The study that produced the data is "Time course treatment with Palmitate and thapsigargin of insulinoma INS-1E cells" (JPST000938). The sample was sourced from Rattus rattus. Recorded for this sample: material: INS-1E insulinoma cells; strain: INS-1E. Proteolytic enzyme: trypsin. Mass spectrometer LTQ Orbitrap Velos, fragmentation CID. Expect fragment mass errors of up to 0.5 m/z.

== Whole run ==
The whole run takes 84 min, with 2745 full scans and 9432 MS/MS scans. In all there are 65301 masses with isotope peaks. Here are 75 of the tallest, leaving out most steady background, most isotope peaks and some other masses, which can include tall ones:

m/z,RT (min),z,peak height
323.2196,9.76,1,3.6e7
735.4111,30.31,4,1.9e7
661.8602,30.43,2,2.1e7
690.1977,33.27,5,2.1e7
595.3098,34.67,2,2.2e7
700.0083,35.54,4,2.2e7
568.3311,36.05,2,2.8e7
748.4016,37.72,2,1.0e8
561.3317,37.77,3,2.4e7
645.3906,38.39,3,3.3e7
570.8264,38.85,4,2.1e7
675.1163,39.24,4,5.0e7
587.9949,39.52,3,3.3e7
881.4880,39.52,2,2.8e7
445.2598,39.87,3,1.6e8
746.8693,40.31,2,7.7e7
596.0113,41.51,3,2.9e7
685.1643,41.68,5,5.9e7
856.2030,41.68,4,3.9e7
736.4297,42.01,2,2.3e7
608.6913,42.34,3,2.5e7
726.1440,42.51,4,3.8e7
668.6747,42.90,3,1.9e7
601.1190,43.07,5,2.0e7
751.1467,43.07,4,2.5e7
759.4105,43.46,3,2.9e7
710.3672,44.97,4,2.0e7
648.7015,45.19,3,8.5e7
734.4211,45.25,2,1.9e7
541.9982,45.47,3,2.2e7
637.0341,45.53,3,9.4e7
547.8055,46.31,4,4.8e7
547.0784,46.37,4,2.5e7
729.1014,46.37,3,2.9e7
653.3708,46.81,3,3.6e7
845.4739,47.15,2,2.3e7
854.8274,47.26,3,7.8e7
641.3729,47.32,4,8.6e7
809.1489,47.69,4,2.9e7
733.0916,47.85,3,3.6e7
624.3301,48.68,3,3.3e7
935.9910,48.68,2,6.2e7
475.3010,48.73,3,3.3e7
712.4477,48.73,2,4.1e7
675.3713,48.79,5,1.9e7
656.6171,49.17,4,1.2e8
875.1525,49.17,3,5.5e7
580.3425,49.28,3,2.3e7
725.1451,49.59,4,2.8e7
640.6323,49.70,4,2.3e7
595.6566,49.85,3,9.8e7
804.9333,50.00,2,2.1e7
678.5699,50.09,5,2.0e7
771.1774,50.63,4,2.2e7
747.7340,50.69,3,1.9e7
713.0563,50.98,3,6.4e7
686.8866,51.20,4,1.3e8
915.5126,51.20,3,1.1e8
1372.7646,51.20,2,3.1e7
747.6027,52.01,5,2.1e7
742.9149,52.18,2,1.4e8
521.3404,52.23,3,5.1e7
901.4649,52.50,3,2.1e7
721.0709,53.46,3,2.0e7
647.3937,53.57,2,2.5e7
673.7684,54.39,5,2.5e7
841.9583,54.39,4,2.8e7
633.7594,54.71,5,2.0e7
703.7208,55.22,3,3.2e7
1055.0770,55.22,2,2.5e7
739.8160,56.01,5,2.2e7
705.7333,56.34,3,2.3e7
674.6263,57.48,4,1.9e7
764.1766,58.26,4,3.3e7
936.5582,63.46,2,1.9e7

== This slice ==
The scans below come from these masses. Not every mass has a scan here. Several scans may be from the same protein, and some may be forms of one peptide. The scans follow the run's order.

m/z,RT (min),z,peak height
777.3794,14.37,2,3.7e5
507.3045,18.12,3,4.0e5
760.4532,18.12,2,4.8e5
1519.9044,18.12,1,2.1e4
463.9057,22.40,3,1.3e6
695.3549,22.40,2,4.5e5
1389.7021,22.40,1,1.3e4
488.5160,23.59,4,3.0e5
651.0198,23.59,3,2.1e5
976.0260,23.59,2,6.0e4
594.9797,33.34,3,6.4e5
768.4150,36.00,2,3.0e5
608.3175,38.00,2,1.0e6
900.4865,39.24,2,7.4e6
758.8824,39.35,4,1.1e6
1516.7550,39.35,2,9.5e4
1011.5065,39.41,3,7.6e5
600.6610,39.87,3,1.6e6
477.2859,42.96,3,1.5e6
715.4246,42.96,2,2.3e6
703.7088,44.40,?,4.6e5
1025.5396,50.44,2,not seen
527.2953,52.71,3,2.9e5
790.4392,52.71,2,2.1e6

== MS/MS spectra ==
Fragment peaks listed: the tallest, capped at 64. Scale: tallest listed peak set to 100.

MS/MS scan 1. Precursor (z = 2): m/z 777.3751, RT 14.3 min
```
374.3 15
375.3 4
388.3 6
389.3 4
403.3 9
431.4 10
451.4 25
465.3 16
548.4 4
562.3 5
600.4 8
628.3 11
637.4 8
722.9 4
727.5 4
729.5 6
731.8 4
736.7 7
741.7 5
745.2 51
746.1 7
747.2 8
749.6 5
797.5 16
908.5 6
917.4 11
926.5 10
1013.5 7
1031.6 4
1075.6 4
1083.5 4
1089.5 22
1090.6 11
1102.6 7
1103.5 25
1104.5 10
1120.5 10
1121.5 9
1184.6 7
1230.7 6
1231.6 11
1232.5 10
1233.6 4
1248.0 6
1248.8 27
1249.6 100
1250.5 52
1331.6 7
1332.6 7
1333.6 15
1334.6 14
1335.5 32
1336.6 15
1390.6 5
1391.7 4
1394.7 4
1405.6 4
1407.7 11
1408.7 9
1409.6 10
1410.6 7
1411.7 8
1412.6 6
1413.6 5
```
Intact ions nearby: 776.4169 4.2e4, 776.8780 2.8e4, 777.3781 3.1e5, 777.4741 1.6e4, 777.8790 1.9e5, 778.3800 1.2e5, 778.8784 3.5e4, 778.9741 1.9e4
Suggested sequence: [iTRAQ8plex]-C[Carbamidomethyl]YEC[Carbamidomethyl]GEK[iTRAQ8plex]
Certainty: 99%
Competing matches: none found
Source protein: Serine/arginine-rich splicing factor 7 (Srsf7, A6H9R6, Rattus norvegicus)
Assignments: 451.4: y1 | 465.3: b1 | 562.3: y2-H2O | 600.4: a2 | 628.3: b2 | 637.4: y3 | 729.5: a3 | 797.5: y4 | 908.5: y5-H2O | 917.4: b4 | 926.5: y5 | 1075.6: a6 | 1089.5: y6 | 1090.6: y6 13C | 1103.5: b6 | 1104.5: b6 13C

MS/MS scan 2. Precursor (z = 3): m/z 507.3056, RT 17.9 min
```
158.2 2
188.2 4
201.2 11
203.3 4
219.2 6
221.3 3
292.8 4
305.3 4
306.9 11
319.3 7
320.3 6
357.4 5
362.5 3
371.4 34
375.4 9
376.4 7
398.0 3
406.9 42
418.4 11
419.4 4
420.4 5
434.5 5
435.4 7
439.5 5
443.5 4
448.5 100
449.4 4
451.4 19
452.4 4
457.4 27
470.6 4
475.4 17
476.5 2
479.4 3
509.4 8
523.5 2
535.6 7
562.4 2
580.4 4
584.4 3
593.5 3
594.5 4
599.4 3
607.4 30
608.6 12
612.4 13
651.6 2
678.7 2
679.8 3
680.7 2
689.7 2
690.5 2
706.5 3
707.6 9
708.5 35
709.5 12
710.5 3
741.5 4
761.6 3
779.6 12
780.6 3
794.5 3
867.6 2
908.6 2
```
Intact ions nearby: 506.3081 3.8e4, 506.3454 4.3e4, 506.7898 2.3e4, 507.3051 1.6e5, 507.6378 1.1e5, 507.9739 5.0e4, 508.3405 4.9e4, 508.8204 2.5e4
Suggested sequence: [iTRAQ8plex]-LGHEATVGK[iTRAQ8plex]
Certainty: 99%
Competing matches: none found
Source protein: ATP-citrate synthase (Acly, P16638, Rattus norvegicus)
Assignments: 306.9: b3++ | 371.4: b4++ | 406.9: b5++ | 418.4: b1 | 419.4: b1 13C | 448.5: b6-H2O++ | 451.4: y1 | 452.4: y1 13C | 457.4: b6++ or b2-H2O | 475.4: b2 | 476.5: b2 13C | 523.5: y7++ | 584.4: a3 | 607.4: y3 | 608.6: y3 13C | 612.4: b3 | 708.5: y4 | 709.5: y4 13C | 741.5: b4 | 779.6: y5 | 780.6: y5 13C | 908.6: y6

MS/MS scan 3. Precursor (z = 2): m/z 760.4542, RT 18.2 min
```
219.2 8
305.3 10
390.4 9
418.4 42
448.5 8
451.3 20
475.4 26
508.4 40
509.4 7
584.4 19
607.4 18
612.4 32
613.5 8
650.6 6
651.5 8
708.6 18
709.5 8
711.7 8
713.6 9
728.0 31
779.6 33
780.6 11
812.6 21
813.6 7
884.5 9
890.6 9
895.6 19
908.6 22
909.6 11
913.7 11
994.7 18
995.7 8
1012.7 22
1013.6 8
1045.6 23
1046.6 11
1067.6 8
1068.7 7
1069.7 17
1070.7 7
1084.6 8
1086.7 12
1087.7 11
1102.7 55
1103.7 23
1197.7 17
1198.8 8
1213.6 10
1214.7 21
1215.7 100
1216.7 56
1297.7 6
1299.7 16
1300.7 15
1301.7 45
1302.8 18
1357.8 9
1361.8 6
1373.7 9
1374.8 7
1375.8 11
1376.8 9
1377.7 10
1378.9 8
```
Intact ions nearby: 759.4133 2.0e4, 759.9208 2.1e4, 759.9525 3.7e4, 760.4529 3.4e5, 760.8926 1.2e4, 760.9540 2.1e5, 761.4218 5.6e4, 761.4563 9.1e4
The same neutral mass as scan 2, in a different charge state and at about the same time. Recurring here: that scan's b1, b2, b3, y1, y3, y4, y5 and y6.
Suggested sequence: [iTRAQ8plex]-LGHEATVGK[iTRAQ8plex]
Certainty: 99%
Competing matches: none found
Source protein: ATP-citrate synthase (Acly, P16638, Rattus norvegicus)
Assignments: 390.4: a1 | 418.4: b1 | 448.5: b6-H2O++ | 451.3: y1 | 475.4: b2 | 508.4: y2 | 509.4: y2 13C | 584.4: a3 | 607.4: y3 | 612.4: b3 | 613.5: b3 13C | 708.6: y4 | 709.5: y4 13C | 779.6: y5 | 780.6: y5 13C | 812.6: b5 | 813.6: b5 13C | 890.6: y6-H2O | 895.6: b6-H2O | 908.6: y6 | 909.6: y6 13C | 913.7: b6 | 994.7: b7-H2O | 995.7: b7-H2O 13C | 1012.7: b7 | 1013.6: b7 13C | 1045.6: y7 | 1046.6: y7 13C | 1069.7: b8 | 1070.7: b8 13C | 1084.6: y8-H2O | 1102.7: y8 | 1103.7: y8 13C

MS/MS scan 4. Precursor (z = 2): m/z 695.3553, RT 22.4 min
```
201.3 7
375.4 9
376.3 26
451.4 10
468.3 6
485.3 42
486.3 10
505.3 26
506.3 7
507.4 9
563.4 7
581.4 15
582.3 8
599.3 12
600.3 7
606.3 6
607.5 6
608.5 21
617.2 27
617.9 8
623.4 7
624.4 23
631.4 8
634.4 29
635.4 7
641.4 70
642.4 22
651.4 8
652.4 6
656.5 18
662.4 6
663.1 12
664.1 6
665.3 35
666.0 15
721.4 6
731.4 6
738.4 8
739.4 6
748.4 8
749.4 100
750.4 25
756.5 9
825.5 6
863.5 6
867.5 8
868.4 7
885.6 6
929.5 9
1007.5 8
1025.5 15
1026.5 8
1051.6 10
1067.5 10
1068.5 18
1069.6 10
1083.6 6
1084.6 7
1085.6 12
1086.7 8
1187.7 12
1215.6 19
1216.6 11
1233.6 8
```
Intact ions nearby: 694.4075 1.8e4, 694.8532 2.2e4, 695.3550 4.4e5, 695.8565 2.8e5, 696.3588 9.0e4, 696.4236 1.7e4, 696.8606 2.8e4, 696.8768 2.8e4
Suggested sequence: [iTRAQ8plex]-AEEDRYFR
Certainty: 99%
Competing matches: none found
Source protein: ATPase inhibitor, mitochondrial (Atp5if1, Q03344, Rattus norvegicus)
Assignments: 376.3: b1 | 468.3: y3-NH3 | 485.3: y3 | 486.3: y3 13C | 505.3: b2 | 506.3: b2 13C | 606.3: a3 | 608.5: b7++ | 623.4: y4-H2O | 624.4: y4-NH3 | 634.4: b3 | 635.4: b3 13C | 641.4: y4 | 642.4: y4 13C | 721.4: a4 | 731.4: b4-H2O | 738.4: y5-H2O | 749.4: b4 | 750.4: b4 13C | 756.5: y5 | 867.5: y6-H2O | 885.6: y6 | 1051.6: b6-NH3 | 1068.5: b6 | 1069.6: b6 13C | 1215.6: b7 | 1216.6: b7 13C

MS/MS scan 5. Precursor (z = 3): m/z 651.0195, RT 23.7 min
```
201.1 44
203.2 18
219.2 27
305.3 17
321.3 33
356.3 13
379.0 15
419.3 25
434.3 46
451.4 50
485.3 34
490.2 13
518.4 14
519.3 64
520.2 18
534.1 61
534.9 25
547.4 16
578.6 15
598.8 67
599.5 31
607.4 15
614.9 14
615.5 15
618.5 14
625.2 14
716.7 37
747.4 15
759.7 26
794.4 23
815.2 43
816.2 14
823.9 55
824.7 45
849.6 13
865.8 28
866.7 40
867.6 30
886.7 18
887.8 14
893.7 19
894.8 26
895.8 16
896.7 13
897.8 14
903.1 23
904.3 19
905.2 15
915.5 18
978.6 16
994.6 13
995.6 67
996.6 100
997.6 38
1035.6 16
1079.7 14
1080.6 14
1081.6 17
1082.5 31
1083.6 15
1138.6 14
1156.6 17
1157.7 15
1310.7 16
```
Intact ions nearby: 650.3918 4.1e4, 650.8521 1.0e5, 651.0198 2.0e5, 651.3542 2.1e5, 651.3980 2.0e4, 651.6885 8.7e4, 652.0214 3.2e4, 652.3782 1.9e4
Suggested sequence: [iTRAQ8plex]-EK[iTRAQ8plex]AEEDRYFR
Certainty: 99%
Competing matches: none found
Source protein: ATPase inhibitor, mitochondrial (Atp5if1, Q03344, Rattus norvegicus)
Assignments: 305.3: y2-NH3 | 321.3: y4++ | 379.0: y5++ | 434.3: b1 | 485.3: y3 | 534.1: b4++ | 598.8: b5++ | 759.7: y9++ | 815.2: b8++ | 849.6: b2-NH3 | 866.7: b2 | 1310.7: b6

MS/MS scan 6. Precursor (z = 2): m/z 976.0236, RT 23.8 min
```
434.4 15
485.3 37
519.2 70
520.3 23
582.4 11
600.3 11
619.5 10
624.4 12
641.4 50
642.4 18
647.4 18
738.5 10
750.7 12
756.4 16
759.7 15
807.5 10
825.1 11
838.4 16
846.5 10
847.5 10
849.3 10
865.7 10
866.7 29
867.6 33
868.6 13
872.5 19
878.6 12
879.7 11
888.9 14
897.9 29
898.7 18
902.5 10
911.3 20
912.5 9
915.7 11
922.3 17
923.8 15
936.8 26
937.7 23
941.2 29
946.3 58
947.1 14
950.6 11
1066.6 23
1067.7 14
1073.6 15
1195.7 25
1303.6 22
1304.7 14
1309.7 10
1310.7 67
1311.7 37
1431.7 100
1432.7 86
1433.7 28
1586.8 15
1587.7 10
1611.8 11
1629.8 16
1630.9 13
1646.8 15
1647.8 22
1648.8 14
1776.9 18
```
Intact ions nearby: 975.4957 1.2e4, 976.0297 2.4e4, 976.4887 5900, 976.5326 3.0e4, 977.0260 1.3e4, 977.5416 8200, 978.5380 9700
The same neutral mass as scan 5, in a different charge state and at about the same time. The peaks in common include that scan's b6, y3 and y9++.
Suggested sequence: [iTRAQ8plex]-EK[iTRAQ8plex]AEEDRYFR
Certainty: 99%
Competing matches: none found
Source protein: ATPase inhibitor, mitochondrial (Atp5if1, Q03344, Rattus norvegicus)
Assignments: 434.4: b1 or y6-H2O++ | 485.3: y3 | 624.4: y4-NH3 | 641.4: y4 | 642.4: y4 13C | 756.4: y5 | 759.7: y9++ | 1066.6: b4 | 1067.7: b4 13C | 1195.7: b5 | 1310.7: b6 | 1311.7: b6 13C | 1611.8: b8-H2O | 1629.8: b8 | 1630.9: b8 13C | 1776.9: b9

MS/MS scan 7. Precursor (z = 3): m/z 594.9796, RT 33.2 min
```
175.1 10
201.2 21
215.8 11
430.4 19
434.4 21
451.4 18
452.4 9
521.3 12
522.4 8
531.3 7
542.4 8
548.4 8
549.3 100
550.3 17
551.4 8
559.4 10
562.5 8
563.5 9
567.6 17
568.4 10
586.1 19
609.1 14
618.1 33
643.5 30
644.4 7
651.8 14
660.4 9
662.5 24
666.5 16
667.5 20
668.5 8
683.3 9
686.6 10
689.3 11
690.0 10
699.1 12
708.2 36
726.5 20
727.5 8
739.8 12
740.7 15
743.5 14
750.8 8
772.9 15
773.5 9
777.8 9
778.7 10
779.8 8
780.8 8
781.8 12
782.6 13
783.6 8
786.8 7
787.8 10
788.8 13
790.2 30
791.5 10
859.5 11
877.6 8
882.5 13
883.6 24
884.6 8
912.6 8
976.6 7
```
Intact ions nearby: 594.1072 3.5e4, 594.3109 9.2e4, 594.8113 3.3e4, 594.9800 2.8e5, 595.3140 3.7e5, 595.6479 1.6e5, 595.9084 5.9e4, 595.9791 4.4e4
Suggested sequence: [iTRAQ8plex]-EDIQSVM[Oxidation]TEVRR
Certainty: 99%
Competing matches: none found
Source protein: Coatomer subunit beta (Copb1, P23514, Rattus norvegicus)
Assignments: 175.1: y1 | 215.8: y3++ | 430.4: y3 | 434.4: b1 | 521.3: a2 | 531.3: b2-H2O | 542.4: y4-NH3 | 549.3: b2 | 550.3: b2 13C | 559.4: y4 | 562.5: b7++ | 618.1: y10++ | 660.4: y5 | 662.5: b3 | 773.5: b4-NH3 | 859.5: b5-H2O | 877.6: b5 | 976.6: b6

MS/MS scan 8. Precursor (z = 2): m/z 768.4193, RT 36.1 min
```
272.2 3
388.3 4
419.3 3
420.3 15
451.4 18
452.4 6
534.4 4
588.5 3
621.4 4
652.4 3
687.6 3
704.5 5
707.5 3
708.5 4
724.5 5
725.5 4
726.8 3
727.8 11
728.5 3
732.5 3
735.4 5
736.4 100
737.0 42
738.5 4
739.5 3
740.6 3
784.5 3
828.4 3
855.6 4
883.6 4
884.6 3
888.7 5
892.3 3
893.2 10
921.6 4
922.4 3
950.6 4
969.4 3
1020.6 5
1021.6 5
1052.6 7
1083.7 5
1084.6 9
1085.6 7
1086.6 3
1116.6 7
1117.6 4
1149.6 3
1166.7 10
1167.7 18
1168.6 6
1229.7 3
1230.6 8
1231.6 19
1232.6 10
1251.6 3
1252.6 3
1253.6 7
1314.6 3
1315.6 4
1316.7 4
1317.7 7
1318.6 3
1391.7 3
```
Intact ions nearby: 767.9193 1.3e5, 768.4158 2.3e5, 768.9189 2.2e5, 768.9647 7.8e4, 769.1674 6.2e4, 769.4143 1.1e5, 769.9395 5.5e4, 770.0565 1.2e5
Suggested sequence: [iTRAQ8plex]-DNM[Oxidation]FSGLK[iTRAQ8plex]
Certainty: 90%
Competing matches: none found
Source protein: Glucose-6-phosphate isomerase (Gpi, Q6P6V0, Rattus norvegicus)
Assignments: 420.3: b1 | 451.4: y1 | 452.4: y1 13C | 534.4: b2 | 621.4: y3 | 708.5: y4 | 828.4: b4 | 855.6: y5 | 1116.6: y7 | 1117.6: y7 13C

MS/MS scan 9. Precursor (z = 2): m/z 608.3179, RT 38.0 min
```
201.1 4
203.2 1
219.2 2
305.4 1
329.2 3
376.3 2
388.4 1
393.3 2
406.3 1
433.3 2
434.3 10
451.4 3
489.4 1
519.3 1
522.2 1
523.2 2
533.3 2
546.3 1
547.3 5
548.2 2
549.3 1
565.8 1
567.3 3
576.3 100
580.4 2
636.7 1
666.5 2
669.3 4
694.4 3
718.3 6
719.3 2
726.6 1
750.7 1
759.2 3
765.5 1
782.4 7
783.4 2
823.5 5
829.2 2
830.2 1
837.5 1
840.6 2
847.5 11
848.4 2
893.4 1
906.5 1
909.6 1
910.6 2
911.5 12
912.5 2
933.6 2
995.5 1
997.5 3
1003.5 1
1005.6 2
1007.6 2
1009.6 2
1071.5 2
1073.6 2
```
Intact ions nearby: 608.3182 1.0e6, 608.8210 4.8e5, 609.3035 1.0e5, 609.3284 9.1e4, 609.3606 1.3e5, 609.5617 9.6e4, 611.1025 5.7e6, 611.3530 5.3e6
Suggested sequence: [iTRAQ8plex]-ELFEM[Oxidation]AR
Certainty: 90%
Competing matches: none found
Source protein: 26S proteasome regulatory subunit 7 (Psmc2, Q63347, Rattus norvegicus)
Assignments: 376.3: y3-NH3 | 434.3: b1 | 547.3: b2 | 548.2: b2 13C | 669.3: y5 | 694.4: b3 | 782.4: y6 | 783.4: y6 13C | 823.5: b4

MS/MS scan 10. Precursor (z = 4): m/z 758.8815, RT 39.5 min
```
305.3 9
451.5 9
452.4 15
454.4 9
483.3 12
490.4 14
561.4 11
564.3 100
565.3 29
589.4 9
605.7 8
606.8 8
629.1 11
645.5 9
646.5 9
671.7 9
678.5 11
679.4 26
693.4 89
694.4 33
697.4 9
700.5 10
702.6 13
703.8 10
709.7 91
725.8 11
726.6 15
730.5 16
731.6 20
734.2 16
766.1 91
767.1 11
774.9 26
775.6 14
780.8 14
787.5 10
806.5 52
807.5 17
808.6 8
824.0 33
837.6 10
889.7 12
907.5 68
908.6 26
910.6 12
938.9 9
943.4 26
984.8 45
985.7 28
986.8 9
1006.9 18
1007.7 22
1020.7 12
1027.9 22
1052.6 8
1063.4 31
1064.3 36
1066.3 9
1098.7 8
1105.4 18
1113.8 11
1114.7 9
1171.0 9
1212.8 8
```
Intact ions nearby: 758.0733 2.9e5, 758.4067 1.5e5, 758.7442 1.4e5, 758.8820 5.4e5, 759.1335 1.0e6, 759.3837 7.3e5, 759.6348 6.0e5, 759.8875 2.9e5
Suggested sequence: [iTRAQ8plex]-M[Oxidation]QQENM[Oxidation]K[iTRAQ8plex]PQEQLTLEPYER
Certainty: 99%
Competing matches: none found
Source protein: rRNA 2'-O-methyltransferase fibrillarin (Fbl, P22509, Rattus norvegicus)
Assignments: 452.4: b1 | 454.4: y7++ | 564.3: y4 | 565.3: y4 13C | 693.4: y5 | 694.4: y5 13C | 766.1: b7++ | 806.5: y6 | 807.5: y6 13C | 837.6: b4 | 907.5: y7 | 908.6: y7 13C | 943.4: b10++ | 1020.7: y8 | 1063.4: b12++ | 1098.7: y15++ or b6 | 1171.0: b14++

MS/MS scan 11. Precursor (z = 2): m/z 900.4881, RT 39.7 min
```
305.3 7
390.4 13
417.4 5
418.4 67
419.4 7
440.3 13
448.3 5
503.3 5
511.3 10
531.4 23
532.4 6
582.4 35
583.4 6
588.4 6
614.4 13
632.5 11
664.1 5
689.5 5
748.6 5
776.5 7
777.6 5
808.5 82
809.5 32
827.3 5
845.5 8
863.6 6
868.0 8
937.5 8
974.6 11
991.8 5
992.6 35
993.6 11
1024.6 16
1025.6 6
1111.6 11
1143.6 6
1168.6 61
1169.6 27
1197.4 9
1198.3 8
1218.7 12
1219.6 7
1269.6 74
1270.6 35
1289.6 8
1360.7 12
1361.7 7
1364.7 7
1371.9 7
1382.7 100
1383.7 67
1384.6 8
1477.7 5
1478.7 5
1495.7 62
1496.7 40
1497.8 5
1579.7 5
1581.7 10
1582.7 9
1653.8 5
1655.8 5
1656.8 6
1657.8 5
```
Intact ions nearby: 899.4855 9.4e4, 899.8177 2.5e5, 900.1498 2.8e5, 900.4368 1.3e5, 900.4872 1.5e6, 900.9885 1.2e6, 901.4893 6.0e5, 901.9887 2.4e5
Suggested sequence: [iTRAQ8plex]-ILTGSSEPEAAPAPR
Certainty: 99%
Competing matches: none found
Source protein: ProSAAS (Pcsk1n, Q9QXU9, Rattus norvegicus)
Assignments: 390.4: a1 | 418.4: b1 | 419.4: b1 13C | 440.3: y4 | 511.3: y5 | 531.4: b2 | 532.4: b2 13C | 582.4: y6 | 583.4: y6 13C | 614.4: b3-H2O | 632.5: b3 | 689.5: b4 | 748.6: a5 | 776.5: b5 | 808.5: y8 | 809.5: y8 13C | 845.5: b6-H2O | 863.6: b6 | 937.5: y9 | 974.6: b7-H2O | 992.6: b7 | 993.6: b7 13C | 1024.6: y10 | 1025.6: y10 13C | 1111.6: y11 | 1168.6: y12 | 1169.6: y12 13C | 1218.7: b9 | 1219.6: b9 13C | 1269.6: y13 | 1270.6: y13 13C | 1289.6: b10 | 1360.7: b11 | 1361.7: b11 13C | 1364.7: y14-H2O | 1382.7: y14 | 1383.7: y14 13C

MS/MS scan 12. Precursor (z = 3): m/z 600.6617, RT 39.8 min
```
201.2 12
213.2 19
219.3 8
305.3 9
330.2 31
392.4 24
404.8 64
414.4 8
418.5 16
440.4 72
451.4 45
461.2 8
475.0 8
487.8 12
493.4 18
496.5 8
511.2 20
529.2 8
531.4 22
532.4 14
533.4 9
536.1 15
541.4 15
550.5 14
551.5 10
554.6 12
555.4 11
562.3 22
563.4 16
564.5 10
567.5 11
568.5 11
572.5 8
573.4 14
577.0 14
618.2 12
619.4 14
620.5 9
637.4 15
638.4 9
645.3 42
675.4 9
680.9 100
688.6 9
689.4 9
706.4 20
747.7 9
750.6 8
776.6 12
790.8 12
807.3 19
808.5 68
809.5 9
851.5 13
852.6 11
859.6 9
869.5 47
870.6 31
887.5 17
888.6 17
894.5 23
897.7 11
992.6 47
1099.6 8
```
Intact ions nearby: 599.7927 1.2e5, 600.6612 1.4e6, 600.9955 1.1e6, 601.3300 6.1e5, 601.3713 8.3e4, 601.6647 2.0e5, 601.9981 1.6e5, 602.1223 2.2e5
Same neutral mass as scan 11, at another charge and at about the same time. Recurring here: scan 11's b1, b2, b5, b7, y4, y5 and y8.
Suggested sequence: [iTRAQ8plex]-ILTGSSEPEAAPAPR
Certainty: 99%
Competing matches: none found
Source protein: ProSAAS (Pcsk1n, Q9QXU9, Rattus norvegicus)
Assignments: 404.8: y8++ | 418.5: b1 | 440.4: y4 | 493.4: y5-H2O | 511.2: y5 | 531.4: b2 | 645.3: b10++ | 680.9: b11++ | 776.6: b5 | 808.5: y8 | 809.5: y8 13C | 992.6: b7

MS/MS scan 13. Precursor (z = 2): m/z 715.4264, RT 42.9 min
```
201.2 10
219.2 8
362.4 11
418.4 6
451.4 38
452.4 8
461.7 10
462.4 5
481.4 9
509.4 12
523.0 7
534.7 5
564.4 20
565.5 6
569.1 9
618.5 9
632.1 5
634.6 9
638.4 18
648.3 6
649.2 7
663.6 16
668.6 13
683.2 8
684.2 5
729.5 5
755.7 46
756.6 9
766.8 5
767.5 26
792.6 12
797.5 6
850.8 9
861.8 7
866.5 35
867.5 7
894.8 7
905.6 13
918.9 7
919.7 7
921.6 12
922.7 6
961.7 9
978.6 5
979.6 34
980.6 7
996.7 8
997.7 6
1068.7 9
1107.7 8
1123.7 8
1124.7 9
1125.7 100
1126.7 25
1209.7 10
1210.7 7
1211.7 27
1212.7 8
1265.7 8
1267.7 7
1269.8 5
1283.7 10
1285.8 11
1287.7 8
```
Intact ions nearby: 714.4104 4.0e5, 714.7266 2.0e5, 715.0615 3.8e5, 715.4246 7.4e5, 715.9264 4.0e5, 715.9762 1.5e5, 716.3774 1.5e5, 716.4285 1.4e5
Suggested sequence: [iTRAQ8plex]-GFEEVIK[iTRAQ8plex]
Certainty: 99%
Competing matches: none found
Source protein: Mitochondrial import receptor subunit TOM70 (Tomm70, Q75Q39, Rattus norvegicus)
Assignments: 362.4: b1 | 451.4: y1 | 452.4: y1 13C | 481.4: a2 | 509.4: b2 | 564.4: y2 | 565.5: y2 13C | 638.4: b3 | 663.6: y3 | 767.5: b4 | 792.6: y4 | 866.5: b5 | 867.5: b5 13C | 921.6: y5 | 922.7: y5 13C | 961.7: b6-H2O | 979.6: b6 | 980.6: b6 13C | 1068.7: y6

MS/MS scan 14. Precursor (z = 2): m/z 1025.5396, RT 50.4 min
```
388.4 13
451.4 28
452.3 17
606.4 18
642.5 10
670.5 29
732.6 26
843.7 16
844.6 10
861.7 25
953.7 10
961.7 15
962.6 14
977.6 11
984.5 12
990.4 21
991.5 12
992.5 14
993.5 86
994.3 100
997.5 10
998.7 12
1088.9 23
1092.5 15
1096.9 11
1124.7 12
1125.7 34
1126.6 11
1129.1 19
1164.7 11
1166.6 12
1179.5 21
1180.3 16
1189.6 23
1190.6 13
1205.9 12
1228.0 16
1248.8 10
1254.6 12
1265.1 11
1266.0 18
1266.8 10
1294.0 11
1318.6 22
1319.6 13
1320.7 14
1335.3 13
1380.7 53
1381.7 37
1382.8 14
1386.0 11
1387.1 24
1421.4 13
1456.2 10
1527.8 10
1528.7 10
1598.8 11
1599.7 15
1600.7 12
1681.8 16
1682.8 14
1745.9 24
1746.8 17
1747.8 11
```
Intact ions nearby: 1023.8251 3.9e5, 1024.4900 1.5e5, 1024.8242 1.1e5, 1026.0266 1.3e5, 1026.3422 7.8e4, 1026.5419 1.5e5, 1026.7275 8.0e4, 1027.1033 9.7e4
Suggested sequence: [iTRAQ8plex]-M[Oxidation]AFPC[Carbamidomethyl]FDEPALK[iTRAQ8plex]
Certainty: 90%
Competing matches: none found
Source protein: Endoplasmic reticulum aminopeptidase 1 (Erap1, Q9JJ22, Rattus norvegicus)
Assignments: 451.4: y1 | 452.3: b1 | 642.5: a3 | 670.5: b3 | 732.6: y4 | 861.7: y5 | 1189.6: b7 | 1190.6: b7 13C | 1318.6: b8 | 1319.6: b8 13C | 1380.7: y9 | 1381.7: y9 13C | 1527.8: y10 | 1528.7: y10 13C | 1598.8: y11 | 1599.7: b11 | 1600.7: b11 13C

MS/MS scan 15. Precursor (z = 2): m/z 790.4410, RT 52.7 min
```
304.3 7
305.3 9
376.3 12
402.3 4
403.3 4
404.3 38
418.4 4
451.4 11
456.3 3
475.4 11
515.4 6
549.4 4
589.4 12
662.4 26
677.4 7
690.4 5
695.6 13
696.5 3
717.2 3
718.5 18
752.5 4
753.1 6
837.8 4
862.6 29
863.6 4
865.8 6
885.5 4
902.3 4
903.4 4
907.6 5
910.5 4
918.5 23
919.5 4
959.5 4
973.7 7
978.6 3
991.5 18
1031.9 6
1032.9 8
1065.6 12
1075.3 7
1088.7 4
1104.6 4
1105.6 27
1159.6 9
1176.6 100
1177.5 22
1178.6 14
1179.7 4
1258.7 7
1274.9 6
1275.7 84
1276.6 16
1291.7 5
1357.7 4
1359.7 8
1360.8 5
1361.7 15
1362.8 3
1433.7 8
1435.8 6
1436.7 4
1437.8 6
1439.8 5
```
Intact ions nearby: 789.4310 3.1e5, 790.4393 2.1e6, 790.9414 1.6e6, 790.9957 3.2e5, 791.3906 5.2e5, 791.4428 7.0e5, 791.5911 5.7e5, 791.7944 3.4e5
Suggested sequence: [iTRAQ8plex]-VANEAEFILNR
Certainty: 99%
Competing matches: none found
Source protein: Neurobeachin (Nbea, A0A8I6AP41, Rattus norvegicus)
Assignments: 376.3: a1 | 402.3: y3 | 404.3: b1 | 475.4: b2 | 515.4: y4 | 589.4: b3 | 662.4: y5 | 690.4: a4 | 718.5: b4 | 862.6: y7 | 863.6: y7 13C | 918.5: b6 | 919.5: b6 13C | 991.5: y8 | 1065.6: b7 | 1105.6: y9 | 1159.6: y10-NH3 | 1176.6: y10 | 1177.5: y10 13C | 1291.7: b9

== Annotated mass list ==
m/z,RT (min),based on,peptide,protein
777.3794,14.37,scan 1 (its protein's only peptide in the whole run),[iTRAQ8plex]-C[Carbamidomethyl]YEC[Carbamidomethyl]GEK[iTRAQ8plex],Srsf7 (rests on one peptide)
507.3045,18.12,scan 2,[iTRAQ8plex]-LGHEATVGK[iTRAQ8plex],Acly
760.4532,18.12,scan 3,[iTRAQ8plex]-LGHEATVGK[iTRAQ8plex],Acly
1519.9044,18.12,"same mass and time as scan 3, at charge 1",[iTRAQ8plex]-LGHEATVGK[iTRAQ8plex],Acly
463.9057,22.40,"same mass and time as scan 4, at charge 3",[iTRAQ8plex]-AEEDRYFR,Atp5if1
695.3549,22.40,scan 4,[iTRAQ8plex]-AEEDRYFR,Atp5if1
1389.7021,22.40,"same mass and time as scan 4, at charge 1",[iTRAQ8plex]-AEEDRYFR,Atp5if1
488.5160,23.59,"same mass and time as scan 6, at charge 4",[iTRAQ8plex]-EK[iTRAQ8plex]AEEDRYFR,Atp5if1
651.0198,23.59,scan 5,[iTRAQ8plex]-EK[iTRAQ8plex]AEEDRYFR,Atp5if1
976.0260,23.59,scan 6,[iTRAQ8plex]-EK[iTRAQ8plex]AEEDRYFR,Atp5if1
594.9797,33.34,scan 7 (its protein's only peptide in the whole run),[iTRAQ8plex]-EDIQSVM[Oxidation]TEVRR,Copb1 (rests on one peptide)
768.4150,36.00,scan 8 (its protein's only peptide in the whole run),[iTRAQ8plex]-DNM[Oxidation]FSGLK[iTRAQ8plex],Gpi (rests on one peptide)
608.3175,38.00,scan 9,[iTRAQ8plex]-ELFEM[Oxidation]AR,Psmc2
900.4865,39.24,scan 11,[iTRAQ8plex]-ILTGSSEPEAAPAPR,Pcsk1n
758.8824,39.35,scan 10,[iTRAQ8plex]-M[Oxidation]QQENM[Oxidation]K[iTRAQ8plex]PQEQLTLEPYER,Fbl
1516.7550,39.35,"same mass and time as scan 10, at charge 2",[iTRAQ8plex]-M[Oxidation]QQENM[Oxidation]K[iTRAQ8plex]PQEQLTLEPYER,Fbl
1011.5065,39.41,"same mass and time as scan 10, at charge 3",[iTRAQ8plex]-M[Oxidation]QQENM[Oxidation]K[iTRAQ8plex]PQEQLTLEPYER,Fbl
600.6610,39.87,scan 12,[iTRAQ8plex]-ILTGSSEPEAAPAPR,Pcsk1n
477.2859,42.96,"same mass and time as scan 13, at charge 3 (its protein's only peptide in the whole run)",[iTRAQ8plex]-GFEEVIK[iTRAQ8plex],Tomm70 (rests on one peptide)
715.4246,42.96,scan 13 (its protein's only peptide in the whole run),[iTRAQ8plex]-GFEEVIK[iTRAQ8plex],Tomm70 (rests on one peptide)
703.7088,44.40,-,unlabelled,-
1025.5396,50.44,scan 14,[iTRAQ8plex]-M[Oxidation]AFPC[Carbamidomethyl]FDEPALK[iTRAQ8plex],Erap1
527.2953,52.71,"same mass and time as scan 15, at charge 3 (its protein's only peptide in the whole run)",[iTRAQ8plex]-VANEAEFILNR,Nbea (rests on one peptide)
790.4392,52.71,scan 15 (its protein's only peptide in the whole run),[iTRAQ8plex]-VANEAEFILNR,Nbea (rests on one peptide)

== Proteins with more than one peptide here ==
- Scans 4, 5 and 6: 2 peptides of ATPase inhibitor, mitochondrial (Atp5if1, Q03344, Rattus norvegicus). These scans cover residues 51-60 of its 107 residues.